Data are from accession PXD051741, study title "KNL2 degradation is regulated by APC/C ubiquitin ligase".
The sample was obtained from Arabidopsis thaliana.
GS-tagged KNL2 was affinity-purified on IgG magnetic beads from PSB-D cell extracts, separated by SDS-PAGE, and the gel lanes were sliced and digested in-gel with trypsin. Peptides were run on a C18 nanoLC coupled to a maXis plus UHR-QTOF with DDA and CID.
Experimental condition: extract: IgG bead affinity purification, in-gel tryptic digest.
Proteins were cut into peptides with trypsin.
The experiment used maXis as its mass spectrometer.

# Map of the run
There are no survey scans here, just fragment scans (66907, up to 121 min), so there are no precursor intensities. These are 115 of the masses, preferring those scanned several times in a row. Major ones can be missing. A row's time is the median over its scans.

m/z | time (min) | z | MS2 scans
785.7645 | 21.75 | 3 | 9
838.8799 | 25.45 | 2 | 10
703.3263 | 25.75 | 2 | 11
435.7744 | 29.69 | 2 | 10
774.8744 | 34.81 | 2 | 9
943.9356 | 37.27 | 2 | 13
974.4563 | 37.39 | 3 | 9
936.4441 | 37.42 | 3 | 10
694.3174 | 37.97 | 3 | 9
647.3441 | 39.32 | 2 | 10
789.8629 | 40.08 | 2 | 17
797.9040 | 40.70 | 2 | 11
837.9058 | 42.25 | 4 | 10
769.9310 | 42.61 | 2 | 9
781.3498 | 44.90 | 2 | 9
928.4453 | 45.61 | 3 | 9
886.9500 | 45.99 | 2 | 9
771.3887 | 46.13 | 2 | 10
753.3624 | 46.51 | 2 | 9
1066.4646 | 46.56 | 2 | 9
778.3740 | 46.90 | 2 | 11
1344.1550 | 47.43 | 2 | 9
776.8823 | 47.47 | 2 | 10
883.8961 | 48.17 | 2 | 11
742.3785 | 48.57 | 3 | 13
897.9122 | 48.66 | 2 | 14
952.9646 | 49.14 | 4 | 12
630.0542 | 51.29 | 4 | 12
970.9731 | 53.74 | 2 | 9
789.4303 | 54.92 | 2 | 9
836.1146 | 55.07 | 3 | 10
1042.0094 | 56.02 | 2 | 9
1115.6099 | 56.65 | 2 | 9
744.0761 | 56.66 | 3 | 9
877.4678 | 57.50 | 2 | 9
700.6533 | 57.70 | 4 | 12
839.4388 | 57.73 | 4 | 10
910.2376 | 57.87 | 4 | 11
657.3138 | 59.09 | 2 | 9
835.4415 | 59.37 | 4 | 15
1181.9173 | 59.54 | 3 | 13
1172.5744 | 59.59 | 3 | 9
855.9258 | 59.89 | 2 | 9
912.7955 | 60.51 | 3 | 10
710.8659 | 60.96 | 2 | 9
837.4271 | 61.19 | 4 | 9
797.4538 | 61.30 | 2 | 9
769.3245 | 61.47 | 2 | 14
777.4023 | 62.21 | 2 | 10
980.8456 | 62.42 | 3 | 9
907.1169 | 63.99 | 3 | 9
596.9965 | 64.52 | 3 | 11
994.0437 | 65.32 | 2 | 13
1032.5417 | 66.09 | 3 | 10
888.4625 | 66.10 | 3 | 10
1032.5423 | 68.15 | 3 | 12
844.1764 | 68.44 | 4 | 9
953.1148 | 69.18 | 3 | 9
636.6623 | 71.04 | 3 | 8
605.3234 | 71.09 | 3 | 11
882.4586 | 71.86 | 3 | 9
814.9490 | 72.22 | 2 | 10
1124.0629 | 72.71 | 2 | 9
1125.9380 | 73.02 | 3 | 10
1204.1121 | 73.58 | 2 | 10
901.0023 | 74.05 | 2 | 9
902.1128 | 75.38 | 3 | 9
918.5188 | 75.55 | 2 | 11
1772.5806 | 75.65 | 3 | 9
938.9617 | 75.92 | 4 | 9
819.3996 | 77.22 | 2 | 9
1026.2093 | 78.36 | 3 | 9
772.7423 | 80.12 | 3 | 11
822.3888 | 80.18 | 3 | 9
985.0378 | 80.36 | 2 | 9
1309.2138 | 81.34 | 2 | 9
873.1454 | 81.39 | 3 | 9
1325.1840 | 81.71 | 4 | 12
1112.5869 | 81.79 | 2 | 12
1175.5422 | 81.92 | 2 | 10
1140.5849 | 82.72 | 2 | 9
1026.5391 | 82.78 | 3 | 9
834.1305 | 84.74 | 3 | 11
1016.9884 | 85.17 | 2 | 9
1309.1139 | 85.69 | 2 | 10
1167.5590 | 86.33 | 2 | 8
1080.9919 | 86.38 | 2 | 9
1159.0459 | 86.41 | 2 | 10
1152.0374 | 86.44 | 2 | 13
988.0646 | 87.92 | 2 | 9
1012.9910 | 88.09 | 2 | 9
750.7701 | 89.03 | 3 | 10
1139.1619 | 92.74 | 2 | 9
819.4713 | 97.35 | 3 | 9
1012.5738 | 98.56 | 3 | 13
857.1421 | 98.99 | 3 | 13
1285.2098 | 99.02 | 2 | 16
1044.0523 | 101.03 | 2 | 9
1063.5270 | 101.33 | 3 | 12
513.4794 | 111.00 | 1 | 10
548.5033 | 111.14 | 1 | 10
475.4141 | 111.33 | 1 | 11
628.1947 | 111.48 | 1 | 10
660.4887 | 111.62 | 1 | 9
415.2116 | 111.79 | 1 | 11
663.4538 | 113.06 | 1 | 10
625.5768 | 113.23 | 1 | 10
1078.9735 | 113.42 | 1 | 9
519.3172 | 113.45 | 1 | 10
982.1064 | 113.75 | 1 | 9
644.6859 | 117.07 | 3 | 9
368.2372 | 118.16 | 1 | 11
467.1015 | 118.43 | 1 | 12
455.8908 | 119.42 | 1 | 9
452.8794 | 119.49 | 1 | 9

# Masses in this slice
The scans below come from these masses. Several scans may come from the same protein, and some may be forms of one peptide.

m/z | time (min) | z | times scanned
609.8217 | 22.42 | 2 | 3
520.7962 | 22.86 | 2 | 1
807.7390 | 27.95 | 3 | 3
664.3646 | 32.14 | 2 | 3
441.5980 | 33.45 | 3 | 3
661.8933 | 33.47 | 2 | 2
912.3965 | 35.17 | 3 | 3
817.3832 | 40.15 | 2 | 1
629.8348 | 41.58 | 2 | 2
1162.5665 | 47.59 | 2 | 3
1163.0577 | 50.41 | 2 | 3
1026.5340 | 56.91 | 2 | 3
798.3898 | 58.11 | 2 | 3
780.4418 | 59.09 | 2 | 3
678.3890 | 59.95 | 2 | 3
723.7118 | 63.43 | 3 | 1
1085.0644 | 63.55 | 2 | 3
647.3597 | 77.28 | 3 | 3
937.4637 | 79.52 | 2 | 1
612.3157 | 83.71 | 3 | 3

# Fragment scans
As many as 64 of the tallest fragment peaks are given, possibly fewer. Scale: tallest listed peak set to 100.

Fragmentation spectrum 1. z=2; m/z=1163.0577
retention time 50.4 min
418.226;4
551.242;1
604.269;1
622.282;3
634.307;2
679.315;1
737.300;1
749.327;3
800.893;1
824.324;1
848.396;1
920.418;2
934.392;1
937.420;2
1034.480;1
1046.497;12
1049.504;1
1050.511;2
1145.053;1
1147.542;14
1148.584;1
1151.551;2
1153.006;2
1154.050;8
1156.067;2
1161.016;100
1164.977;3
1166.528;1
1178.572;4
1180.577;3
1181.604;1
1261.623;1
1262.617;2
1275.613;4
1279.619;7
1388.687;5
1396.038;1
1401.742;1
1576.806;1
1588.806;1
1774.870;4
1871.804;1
Matched peaks: y4 (418.226), y6 (634.307), y7 (749.327), y8 (848.396), y10 (1046.497), y11 (1147.542), y12 (1275.613), y13 (1388.687), y15 (1588.806), y17 (1774.870), b5 (551.242), b6 (622.282), b7 (737.300), b9 (937.420), b10 (1050.511), b11 (1178.572), b12 (1279.619), b15 (1576.806), b6-H2O (604.269), b9-NH3 (920.418), b12-H2O (1261.623), p-H2O^2 (1154.050), b12-H2O iso1 (1262.617)
Best hit: TYNTAADSLLQTPTVDSEN[+0.9840]GVK
ID confidence: 95%

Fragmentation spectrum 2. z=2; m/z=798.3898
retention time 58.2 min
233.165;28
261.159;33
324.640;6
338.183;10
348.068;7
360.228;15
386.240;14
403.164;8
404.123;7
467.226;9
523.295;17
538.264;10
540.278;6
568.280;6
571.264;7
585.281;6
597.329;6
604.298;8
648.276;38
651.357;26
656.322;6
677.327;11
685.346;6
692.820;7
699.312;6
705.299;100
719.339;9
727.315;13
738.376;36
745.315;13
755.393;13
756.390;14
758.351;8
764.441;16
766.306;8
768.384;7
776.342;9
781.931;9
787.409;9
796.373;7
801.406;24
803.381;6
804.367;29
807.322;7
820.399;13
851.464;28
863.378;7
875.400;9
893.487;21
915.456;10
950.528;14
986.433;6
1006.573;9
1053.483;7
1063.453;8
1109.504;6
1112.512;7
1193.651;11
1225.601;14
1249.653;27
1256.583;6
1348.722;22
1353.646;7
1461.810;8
Matched peaks: y2 (338.183), y3 (467.226), y4 (538.264), y5 (651.357), y6 (738.376), y7 (851.464), y8 (950.528), y11 (1353.646), y11^2 (677.327), b3 (403.164), b6 (745.315), b6-H2O (727.315), b10-NH3 (1112.512), internal C[+57.0215]DQ (404.123)
Best hit: ELC[+57.0215]DQVLSLAEYR
ID confidence: 99%
Another precursor seems to contribute: LFVTNDAATIVNELEIQHPAAK [z=3] - b2 (261.159), b3 (360.228), y4 (386.240), y5 (523.295), y7 (764.441), y8 (893.487), y9 (1006.573), y11 (1249.653), y12 (1348.722), y13 (1461.810)

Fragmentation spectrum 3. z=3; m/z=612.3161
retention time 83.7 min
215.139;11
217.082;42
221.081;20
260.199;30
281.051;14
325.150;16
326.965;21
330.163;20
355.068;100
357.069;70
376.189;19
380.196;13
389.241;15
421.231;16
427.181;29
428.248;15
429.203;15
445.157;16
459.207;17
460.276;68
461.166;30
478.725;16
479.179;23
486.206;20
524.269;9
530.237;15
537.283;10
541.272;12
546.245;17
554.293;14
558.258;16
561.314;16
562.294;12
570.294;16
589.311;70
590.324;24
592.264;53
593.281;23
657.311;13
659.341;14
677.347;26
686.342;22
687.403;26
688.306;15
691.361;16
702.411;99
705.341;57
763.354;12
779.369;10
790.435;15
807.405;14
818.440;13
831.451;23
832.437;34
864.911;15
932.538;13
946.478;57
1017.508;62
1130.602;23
Matched peaks: y2 (260.199), y3 (389.241), y4 (460.276), y5 (589.311), y6 (702.411), y7 (831.451), y8 (946.478), y9 (1017.508), y10 (1130.602), b3 (376.189), b5 (592.264), b6 (705.341), b7 (818.440), a7 (790.435), internal LADE (429.203), internal DFSE (479.179)
Best hit: LDFSEILADEIEAELK
ID confidence: 99%

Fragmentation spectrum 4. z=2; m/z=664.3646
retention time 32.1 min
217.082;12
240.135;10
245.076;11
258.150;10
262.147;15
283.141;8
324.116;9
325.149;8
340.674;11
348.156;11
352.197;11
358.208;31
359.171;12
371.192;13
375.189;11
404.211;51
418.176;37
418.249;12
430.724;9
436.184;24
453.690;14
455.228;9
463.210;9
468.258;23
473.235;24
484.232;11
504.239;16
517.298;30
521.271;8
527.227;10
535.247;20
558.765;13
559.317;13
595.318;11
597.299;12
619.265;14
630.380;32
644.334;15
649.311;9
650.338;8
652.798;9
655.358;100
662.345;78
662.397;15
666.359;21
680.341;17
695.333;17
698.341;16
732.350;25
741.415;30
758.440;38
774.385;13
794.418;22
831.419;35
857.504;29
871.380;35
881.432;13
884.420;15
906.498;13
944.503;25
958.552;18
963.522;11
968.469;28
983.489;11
Matched peaks: y4 (404.211), y5 (517.298), y6 (630.380), y7 (758.440), y8 (857.504), y9 (958.552), b3 (283.141), b7 (698.341), y7-NH3 (741.415), b7-H2O (680.341), b9-H2O (906.498), b10-H2O (963.522), p-H2O^2 (655.358), internal LGAE (371.192)
Best hit: QPGSTVQILGAEK
ID confidence: 99%
Another precursor seems to contribute: DEISSVSSYPNK [z=2] - b2 (245.076), y3 (358.208), y4 (521.271), y6 (695.333), y8 (881.432), y9 (968.469)

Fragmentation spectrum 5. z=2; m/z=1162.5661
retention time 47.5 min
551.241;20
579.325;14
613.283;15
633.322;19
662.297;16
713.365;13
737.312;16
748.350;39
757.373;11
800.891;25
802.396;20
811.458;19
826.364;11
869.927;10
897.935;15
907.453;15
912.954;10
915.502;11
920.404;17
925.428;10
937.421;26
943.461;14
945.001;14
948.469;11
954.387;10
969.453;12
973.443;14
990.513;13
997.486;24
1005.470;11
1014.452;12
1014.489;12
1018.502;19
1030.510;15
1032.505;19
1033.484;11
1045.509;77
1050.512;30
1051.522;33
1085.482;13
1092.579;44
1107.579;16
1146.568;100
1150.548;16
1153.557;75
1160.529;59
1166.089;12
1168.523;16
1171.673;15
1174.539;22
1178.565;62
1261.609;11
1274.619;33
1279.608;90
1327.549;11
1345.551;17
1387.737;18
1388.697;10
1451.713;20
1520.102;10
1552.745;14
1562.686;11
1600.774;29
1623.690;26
Relative to scan 1, the neutral mass is about 0.98 Da lighter. Shared peaks include that scan's b5, b7, b9, b10, b11 and b12. Shifted by that mass: scan 1's y6 to 633.322, y7 to 748.350, y10 to 1045.509, y11 to 1146.568, y12 to 1274.619.
Matched peaks: y6 (633.322), y7 (748.350), y9 (948.469), y10 (1045.509), y11 (1146.568), y12 (1274.619), y20^2 (1030.510), b5 (551.241), b7 (737.312), b9 (937.421), b10 (1050.512), b11 (1178.565), b12 (1279.608), b9-NH3 (920.404), b10-H2O (1032.505), b10-NH3 (1033.484), b12-H2O (1261.609), p-H2O^2 (1153.557), b10 iso1 (1051.522)
Best hit: TYNTAADSLLQTPTVDSENGVK
ID confidence: 90%

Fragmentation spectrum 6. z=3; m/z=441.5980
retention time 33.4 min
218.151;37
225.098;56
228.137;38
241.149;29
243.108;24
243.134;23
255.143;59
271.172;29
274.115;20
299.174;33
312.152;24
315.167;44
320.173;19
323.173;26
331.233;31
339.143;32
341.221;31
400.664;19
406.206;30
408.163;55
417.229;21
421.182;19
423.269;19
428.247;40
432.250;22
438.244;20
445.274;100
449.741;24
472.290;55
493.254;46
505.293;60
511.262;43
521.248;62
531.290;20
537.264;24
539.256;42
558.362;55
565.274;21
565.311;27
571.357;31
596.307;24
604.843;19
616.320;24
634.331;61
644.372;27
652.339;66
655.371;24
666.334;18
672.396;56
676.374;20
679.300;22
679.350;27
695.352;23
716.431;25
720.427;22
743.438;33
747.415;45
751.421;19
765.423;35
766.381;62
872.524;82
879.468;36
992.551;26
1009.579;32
Matched peaks: y2 (218.151), y3 (331.233), y4 (445.274), y5 (558.362), y9 (872.524), y10 (1009.579), y10^2 (505.293), b6 (565.311), b7 (652.339), b8 (765.423), b10 (992.551), y4-NH3 (428.247), y5-NH3^2 (271.172), b7-H2O (634.331), b8-H2O (747.415), internal GGSL (315.167), internal SHGG (339.143), internal LLN (341.221)
Best hit: LISHGGSLLNLAK
ID confidence: 99%

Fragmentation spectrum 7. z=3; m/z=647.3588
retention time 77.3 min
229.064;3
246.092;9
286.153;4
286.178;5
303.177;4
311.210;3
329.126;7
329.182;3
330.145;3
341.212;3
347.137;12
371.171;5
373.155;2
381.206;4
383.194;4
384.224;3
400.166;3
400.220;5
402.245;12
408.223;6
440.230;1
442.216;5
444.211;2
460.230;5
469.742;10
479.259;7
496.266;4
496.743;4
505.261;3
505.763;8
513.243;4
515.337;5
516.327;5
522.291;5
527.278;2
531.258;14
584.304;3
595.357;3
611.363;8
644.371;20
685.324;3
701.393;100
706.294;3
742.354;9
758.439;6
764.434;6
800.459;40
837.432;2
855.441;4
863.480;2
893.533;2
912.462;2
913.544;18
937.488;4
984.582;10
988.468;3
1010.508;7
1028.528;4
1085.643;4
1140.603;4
Matched peaks: y3 (303.177), y4 (402.245), y6 (644.371), y7 (701.393), y8 (800.459), y9 (913.544), y10 (984.582), b2 (246.092), b3 (347.137), b5 (531.258), b7 (742.354), b8 (855.441), b11 (1140.603), y3-NH3 (286.153), b2-NH3 (229.064), b3-H2O (329.126), b4-H2O (442.216), b5-H2O (513.243), b8-H2O (837.432), internal TIA (286.178), internal NTI (329.182), internal NTIA (400.220)
Best hit: MNTIAPNLTALVGELVGAR
ID confidence: 99%

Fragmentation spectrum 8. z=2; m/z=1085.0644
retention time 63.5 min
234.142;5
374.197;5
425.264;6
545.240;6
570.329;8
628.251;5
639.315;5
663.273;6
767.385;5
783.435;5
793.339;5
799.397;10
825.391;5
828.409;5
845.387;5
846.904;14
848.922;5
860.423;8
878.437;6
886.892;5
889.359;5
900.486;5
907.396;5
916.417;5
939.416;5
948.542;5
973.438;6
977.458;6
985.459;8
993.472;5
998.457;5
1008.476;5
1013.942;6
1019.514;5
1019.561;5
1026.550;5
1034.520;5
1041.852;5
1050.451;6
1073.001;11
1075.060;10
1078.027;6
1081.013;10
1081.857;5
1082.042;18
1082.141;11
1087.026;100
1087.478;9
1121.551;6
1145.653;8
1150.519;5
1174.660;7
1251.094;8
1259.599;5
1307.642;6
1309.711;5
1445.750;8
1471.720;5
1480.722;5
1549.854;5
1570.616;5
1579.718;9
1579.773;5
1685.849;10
Matched peaks: y3 (425.264), y11 (1309.711), y15 (1685.849), b9 (860.423)
Best hit: EAAVISMGTEVSDLDLLHIR
ID confidence: 60%

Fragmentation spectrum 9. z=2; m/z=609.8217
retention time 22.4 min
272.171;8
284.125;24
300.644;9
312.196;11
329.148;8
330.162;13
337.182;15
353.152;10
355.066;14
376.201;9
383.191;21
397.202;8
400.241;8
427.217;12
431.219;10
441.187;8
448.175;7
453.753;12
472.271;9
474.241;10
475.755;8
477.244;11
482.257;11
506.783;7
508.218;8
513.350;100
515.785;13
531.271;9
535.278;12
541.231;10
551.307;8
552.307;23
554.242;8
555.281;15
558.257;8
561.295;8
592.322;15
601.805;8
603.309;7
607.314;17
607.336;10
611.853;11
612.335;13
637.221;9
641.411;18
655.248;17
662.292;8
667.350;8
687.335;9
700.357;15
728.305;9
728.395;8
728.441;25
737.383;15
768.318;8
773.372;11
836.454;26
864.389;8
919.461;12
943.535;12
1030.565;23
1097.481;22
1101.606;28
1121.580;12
Matched peaks: y3 (397.202), y6 (737.383), y7 (836.454), y10 (1121.580), y10^2 (561.295), b3 (284.125), b4 (383.191), b5 (482.257)
Best hit: PGEVVKPDSYK
ID confidence: 70%

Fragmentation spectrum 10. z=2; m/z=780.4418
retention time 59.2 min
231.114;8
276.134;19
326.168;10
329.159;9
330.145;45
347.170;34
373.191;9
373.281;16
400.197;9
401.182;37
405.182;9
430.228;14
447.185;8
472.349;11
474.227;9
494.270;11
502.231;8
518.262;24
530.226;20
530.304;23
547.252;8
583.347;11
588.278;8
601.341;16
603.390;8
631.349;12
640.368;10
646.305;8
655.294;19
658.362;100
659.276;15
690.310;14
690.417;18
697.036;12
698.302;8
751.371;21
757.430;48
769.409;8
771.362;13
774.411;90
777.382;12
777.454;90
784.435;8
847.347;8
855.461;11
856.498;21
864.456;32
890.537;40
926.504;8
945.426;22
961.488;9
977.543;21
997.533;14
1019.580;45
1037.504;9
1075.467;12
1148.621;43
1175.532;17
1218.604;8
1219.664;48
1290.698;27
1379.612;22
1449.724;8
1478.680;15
Matched peaks: y4 (494.270), y6 (751.371), y7 (864.456), y8 (977.543), b5 (583.347), y10-NH3^2 (601.341)
Best hit: VIEQLLLQETFAR
ID confidence: 85%

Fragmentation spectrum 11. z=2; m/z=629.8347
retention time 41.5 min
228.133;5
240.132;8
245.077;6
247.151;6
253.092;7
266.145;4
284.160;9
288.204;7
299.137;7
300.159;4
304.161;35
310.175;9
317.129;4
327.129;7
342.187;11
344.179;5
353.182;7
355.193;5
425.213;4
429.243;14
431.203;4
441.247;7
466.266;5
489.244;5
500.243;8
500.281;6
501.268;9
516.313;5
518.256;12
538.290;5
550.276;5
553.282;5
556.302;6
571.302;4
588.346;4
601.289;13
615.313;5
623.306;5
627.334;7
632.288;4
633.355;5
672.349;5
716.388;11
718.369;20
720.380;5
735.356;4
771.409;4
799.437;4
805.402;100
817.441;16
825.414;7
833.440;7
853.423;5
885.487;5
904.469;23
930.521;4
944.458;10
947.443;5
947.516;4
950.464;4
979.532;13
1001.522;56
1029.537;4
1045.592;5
Matched peaks: y2 (304.161), y4 (518.256), y6 (718.369), y7 (805.402), y8 (904.469), y9 (1001.522), y9^2 (501.268), b4 (355.193), y4-H2O (500.243), b3-H2O (240.132), internal DE (245.077), internal PVS (284.160)
Best hit: SGLPVSSIVDER
ID confidence: 99%

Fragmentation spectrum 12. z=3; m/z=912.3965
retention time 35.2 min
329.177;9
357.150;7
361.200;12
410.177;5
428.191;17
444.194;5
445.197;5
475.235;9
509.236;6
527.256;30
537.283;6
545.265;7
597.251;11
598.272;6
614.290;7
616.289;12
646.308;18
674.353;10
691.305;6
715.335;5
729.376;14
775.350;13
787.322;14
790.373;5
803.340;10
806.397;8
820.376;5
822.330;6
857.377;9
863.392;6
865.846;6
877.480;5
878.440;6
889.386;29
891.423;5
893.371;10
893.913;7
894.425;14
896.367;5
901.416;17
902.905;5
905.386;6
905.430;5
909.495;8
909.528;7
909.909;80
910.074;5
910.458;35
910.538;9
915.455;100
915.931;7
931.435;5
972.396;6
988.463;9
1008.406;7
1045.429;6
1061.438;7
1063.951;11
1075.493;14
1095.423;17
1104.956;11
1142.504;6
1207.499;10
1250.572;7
Matched peaks: y2 (361.200), y3 (475.235), y5 (646.308), y6 (775.350), y7 (889.386), y7^2 (445.197), y8 (988.463), y9 (1075.493), y20^2 (1061.438), y21^2 (1104.956), b6 (357.150), b7 (428.191), b8 (527.256), b9 (614.290), b12 (857.377), b13 (972.396), b15 (1142.504), b7-H2O (410.177)
Best hit: GGGGGAAVSGGEDAVDDNSSSVNEGNNWR
ID confidence: 90%

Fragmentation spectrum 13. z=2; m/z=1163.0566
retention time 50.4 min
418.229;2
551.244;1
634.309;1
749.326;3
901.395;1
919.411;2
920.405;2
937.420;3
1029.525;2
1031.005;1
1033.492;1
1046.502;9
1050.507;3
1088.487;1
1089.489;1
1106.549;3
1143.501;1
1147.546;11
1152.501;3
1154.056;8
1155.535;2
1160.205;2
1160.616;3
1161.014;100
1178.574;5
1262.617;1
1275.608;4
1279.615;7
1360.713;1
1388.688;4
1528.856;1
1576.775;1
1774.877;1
The same precursor as scan 1 and at about the same time. Recurring here: scan 1's y4, y6, y7, y10, y11, y12, y13 and y17.
Matched peaks: y4 (418.229), y6 (634.309), y7 (749.326), y10 (1046.502), y11 (1147.546), y12 (1275.608), y13 (1388.688), y17 (1774.877), y20^2 (1031.005), b5 (551.244), b9 (937.420), b10 (1050.507), b11 (1178.574), b12 (1279.615), b15 (1576.775), b9-H2O (919.411), b9-NH3 (920.405), b10-NH3 (1033.492), p-H2O^2 (1154.056)
Best hit: TYNTAADSLLQTPTVDSEN[+0.9840]GVK
ID confidence: 85%

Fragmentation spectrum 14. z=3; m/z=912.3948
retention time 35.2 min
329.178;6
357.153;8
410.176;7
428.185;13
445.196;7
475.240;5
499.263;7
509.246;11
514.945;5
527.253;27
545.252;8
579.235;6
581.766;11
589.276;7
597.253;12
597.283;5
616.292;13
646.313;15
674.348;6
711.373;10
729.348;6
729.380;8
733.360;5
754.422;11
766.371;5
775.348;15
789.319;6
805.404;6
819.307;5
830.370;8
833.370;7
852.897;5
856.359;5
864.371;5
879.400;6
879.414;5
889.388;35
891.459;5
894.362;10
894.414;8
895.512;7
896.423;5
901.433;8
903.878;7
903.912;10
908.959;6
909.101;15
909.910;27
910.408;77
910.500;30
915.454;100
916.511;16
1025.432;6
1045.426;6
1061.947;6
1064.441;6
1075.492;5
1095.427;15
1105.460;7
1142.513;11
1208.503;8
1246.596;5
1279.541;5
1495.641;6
The same precursor as scan 12 and at about the same time. Recurring here: that scan's b8, b15, y3, y5, y6, y7, y7^2 and y9.
Matched peaks: y3 (475.240), y4 (589.276), y5 (646.313), y6 (775.348), y7 (889.388), y7^2 (445.196), y9 (1075.492), y10^2 (581.766), b6 (357.153), b7 (428.185), b8 (527.253), b15 (1142.513), b7-H2O (410.176), b8-H2O (509.246), b14-H2O (1025.432), a8 (499.263)
Best hit: GGGGGAAVSGGEDAVDDNSSSVNEGNNWR
ID confidence: 90%

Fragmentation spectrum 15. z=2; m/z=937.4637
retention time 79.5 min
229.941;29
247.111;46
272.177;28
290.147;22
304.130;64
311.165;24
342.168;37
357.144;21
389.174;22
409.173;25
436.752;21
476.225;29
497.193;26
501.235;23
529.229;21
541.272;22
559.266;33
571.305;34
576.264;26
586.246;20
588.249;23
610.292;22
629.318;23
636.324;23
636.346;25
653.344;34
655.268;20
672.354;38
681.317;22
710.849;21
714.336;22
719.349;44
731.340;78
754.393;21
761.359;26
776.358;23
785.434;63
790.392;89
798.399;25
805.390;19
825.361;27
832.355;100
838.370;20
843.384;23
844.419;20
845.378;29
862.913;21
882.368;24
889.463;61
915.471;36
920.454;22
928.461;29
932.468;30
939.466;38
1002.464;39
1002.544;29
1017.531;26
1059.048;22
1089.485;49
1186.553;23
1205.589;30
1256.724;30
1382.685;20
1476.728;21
Matched peaks: y2 (247.111), y3 (304.130), y8 (832.355), y10 (1002.464), y11 (1089.485), b5 (559.266), b6 (672.354), b7 (785.434), b3-H2O (311.165), b5-H2O (541.272), p-H2O^2 (928.461)
Best hit: SQLTELISGLGDQDLGPM
ID confidence: 90%

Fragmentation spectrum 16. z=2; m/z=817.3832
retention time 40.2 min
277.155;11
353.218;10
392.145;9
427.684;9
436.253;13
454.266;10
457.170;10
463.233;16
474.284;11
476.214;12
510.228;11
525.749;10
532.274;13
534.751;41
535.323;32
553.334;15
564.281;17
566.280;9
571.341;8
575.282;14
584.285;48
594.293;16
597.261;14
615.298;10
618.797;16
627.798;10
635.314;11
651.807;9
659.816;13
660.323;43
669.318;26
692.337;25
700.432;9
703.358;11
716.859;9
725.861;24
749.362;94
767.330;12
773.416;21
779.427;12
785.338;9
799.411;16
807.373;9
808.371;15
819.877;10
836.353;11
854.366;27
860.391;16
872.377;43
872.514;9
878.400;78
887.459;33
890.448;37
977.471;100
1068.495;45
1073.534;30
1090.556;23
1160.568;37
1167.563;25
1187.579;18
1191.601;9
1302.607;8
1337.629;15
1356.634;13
Matched peaks: y4 (532.274), y5 (660.323), y6 (773.416), y7 (887.459), y8 (1073.534), y9 (1160.568), b5-NH3 (457.170), p-H2O^2 (808.371)
Best hit: SGSNQSWNIQDEIR
ID confidence: 90%

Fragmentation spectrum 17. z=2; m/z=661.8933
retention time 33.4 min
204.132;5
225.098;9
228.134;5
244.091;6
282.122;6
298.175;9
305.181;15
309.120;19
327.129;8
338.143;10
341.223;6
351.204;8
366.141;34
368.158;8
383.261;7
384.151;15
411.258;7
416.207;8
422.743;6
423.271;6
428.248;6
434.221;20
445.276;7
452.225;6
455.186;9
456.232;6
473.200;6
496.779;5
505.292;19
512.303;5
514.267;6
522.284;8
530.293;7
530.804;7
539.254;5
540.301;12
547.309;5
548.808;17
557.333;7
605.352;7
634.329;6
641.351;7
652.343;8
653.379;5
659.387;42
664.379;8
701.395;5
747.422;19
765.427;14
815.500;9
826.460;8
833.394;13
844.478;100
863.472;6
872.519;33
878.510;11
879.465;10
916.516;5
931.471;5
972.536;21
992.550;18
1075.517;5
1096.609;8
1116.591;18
The same neutral mass as scan 6, at another charge and at about the same time. The peaks in common include that scan's b7, b8, b10, y4, y9 and y10^2.
Matched peaks: y4 (445.276), y8 (815.500), y9 (872.519), y10^2 (505.292), y11 (1096.609), y11^2 (548.808), y12^2 (605.352), b7 (652.343), b8 (765.427), b9 (878.510), b10 (992.550), b10^2 (496.779), y4-NH3 (428.248), y11-NH3^2 (540.301), b7-H2O (634.329), p-NH3^2 (653.379), internal SHG (282.122)
Best hit: LISHGGSLLNLAK
ID confidence: 99%

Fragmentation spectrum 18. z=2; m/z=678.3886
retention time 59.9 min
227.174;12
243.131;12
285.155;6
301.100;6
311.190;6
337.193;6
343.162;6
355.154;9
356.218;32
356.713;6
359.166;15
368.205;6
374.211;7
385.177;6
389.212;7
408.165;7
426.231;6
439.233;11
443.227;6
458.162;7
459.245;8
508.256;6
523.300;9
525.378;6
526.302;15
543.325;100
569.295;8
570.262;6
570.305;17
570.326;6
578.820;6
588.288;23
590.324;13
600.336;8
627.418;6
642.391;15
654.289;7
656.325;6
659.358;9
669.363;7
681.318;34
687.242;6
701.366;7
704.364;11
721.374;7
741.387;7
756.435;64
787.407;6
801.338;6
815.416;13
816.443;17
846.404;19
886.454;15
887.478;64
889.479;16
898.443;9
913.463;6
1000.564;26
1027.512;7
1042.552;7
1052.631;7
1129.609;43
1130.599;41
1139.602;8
Matched peaks: y5 (543.325), y6 (642.391), y7 (756.435), y8 (887.478), y9 (1000.564), y10 (1129.609), b2 (227.174), b3 (356.218), b5 (600.336), y5-NH3 (526.302)
Best hit: ILELMNVPGLTR
ID confidence: 99%

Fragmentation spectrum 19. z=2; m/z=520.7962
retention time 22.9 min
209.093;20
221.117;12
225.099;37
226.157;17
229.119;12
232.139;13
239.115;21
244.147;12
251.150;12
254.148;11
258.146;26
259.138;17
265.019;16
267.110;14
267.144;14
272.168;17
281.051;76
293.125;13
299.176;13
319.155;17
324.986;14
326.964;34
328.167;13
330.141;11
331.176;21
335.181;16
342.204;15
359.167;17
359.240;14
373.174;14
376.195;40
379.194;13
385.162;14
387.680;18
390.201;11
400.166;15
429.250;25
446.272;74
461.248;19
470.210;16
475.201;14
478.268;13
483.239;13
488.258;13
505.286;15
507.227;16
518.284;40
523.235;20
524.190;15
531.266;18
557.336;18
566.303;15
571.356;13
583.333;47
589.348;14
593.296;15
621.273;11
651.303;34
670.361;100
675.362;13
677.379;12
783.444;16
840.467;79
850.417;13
Matched peaks: y3 (359.240), y4 (446.272), y5 (583.333), y6 (670.361), y7 (783.444), y8 (840.467), b3 (258.146), y5-NH3 (566.303)
Best hit: SLGLSHSLAR
ID confidence: 99%

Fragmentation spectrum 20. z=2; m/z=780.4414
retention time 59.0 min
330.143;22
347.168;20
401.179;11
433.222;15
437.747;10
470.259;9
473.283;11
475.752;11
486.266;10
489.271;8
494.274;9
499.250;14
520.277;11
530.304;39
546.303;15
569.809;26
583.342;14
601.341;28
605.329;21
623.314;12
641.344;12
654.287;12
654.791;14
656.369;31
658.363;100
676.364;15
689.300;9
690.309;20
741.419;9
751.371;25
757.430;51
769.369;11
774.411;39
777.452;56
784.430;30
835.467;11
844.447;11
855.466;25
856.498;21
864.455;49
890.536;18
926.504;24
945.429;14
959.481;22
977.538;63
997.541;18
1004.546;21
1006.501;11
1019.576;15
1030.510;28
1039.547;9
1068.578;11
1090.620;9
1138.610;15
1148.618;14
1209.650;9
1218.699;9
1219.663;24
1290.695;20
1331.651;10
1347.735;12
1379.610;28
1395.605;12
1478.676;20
Same precursor as scan 10 and at about the same time. Recurring here: scan 10's b5, y4, y6, y7 and y8.
Matched peaks: y4 (494.274), y5 (623.314), y6 (751.371), y7 (864.455), y8 (977.538), y8^2 (489.271), y9 (1090.620), y11 (1347.735), b4 (470.259), b5 (583.342)
Best hit: VIEQLLLQETFAR
ID confidence: 99%

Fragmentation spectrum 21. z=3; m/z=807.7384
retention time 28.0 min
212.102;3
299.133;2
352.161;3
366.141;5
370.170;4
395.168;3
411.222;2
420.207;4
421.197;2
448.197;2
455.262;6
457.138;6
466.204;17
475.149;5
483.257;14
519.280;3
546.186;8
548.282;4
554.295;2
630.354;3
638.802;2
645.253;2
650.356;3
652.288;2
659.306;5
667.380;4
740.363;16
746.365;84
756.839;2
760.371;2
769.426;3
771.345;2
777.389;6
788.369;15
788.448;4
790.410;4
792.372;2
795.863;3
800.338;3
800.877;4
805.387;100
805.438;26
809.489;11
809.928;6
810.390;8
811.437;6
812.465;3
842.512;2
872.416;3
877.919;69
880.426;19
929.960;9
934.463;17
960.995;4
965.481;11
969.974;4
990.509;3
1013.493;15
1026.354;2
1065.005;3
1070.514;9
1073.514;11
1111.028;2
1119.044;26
Matched peaks: y6 (630.354), y16^2 (877.919), y17^2 (934.463), y18^2 (969.974), y19^2 (1013.493), y20^2 (1070.514), y21^2 (1119.044), y21^3 (746.365), b5 (483.257), b6 (554.295), b7 (667.380), b7-NH3 (650.356), a5 (455.262), internal PNS (299.133), internal PNSA (370.170)
Best hit: ALPNSAIPTSEHNQTTEANQAVK
ID confidence: 90%

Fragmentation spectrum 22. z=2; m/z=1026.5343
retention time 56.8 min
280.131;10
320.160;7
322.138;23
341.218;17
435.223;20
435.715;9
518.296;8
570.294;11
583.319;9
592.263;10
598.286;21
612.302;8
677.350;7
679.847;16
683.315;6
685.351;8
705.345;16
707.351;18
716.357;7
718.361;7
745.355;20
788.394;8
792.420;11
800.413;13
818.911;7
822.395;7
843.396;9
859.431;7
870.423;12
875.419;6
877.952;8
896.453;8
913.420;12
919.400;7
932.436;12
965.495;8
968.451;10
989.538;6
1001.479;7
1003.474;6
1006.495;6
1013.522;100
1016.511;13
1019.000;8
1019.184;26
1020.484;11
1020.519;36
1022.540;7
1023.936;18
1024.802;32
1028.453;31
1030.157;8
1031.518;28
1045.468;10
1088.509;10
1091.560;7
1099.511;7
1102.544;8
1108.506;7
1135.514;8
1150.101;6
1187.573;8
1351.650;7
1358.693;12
Matched peaks: b12 (1351.650), b16-H2O^2 (859.431)
Best hit: LVAFDKFDNTAEALEAVAK
ID confidence: 60%

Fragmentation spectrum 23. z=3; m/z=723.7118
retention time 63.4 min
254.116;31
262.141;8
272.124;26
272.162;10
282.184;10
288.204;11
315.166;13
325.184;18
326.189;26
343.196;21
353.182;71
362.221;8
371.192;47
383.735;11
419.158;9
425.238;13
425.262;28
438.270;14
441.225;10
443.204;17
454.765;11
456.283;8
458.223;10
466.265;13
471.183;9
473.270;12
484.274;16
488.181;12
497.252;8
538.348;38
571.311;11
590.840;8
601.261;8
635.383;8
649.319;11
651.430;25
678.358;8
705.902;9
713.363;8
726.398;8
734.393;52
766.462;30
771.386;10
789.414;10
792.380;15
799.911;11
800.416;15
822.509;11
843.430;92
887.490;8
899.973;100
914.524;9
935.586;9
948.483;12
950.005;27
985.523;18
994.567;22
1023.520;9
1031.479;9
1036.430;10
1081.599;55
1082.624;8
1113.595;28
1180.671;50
Matched peaks: y2 (288.204), y3 (425.262), y4 (538.348), y5 (651.430), y6 (766.462), y6^2 (383.735), y8 (994.567), y9 (1081.599), y10 (1180.671), y10^2 (590.840), y13^2 (734.393), y14^2 (799.911), y15^2 (843.430), y16^2 (899.973), b3 (272.124), b4 (371.192), b5 (484.274), b6 (571.311), b3-H2O (254.116), b4-H2O (353.182), b5-H2O (466.265), a4 (343.196), a5 (456.283), internal MGTE (419.158), y14^2 iso1 (800.416)
Best hit: EAAVISMGTEVSDLDLLHIR
ID confidence: 99%

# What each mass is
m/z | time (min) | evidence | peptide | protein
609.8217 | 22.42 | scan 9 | PGEVVKPDSYK (uncertain) | ATJ3 (or a close relative), if the peptide is right
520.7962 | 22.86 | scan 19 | SLGLSHSLAR | NOP5-1 (or a close relative)
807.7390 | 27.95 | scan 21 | ALPNSAIPTSEHNQTTEANQAVK | KAKU4
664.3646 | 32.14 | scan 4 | QPGSTVQILGAEK | NOP5-1 (or a close relative)
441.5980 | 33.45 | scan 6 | LISHGGSLLNLAK | NOP5-1
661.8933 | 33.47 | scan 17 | LISHGGSLLNLAK | NOP5-1
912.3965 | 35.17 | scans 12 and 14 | GGGGGAAVSGGEDAVDDNSSSVNEGNNWR | ARR1
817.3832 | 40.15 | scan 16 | SGSNQSWNIQDEIR | KAKU4
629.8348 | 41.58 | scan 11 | SGLPVSSIVDER | ARR1
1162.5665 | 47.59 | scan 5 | TYNTAADSLLQTPTVDSENGVK | NOP5-1
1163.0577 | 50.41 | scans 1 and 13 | TYNTAADSLLQTPTVDSEN[+0.9840]GVK | NOP5-1
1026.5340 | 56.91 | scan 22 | LVAFDKFDNTAEALEAVAK (uncertain) | NOP5-1, if the peptide is right
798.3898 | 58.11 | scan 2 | ELC[+57.0215]DQVLSLAEYR | NOP5-1
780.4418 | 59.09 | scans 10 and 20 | VIEQLLLQETFAR | KAKU4
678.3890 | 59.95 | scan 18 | ILELMNVPGLTR | ARR1
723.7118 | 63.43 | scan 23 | EAAVISMGTEVSDLDLLHIR | NOP5-1
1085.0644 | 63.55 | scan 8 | EAAVISMGTEVSDLDLLHIR (uncertain) | NOP5-1, if the peptide is right
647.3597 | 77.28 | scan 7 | MNTIAPNLTALVGELVGAR | NOP5-1 (or a close relative)
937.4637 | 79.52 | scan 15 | SQLTELISGLGDQDLGPM | NOP5-1
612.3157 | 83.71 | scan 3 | LDFSEILADEIEAELK | NOP5-1

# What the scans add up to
- Scans 1, 2, 3, 4, 5, 6, 7, 13, 15, 17, 19 and 23: 9 peptides of Probable nucleolar protein 5-1 (NOP5-1, O04658). These scans cover residues 119-146, 218-266, 277-321 and 434-455 of its 533 residues. 3 of the peptides could also come from a close relative. Scans 8 and 22 may belong here too.
- Scans 10, 16, 20 and 21: 3 peptides of Protein KAKU4 (KAKU4, Q949W6). These scans cover residues 126-138, 266-279 and 333-355 of its 485 residues.
- Scans 11, 12, 14 and 18: 3 peptides of Two-component response regulator ARR1 (ARR1, Q940D0). These scans cover residues 182-210, 267-278 and 359-370 of its 690 residues.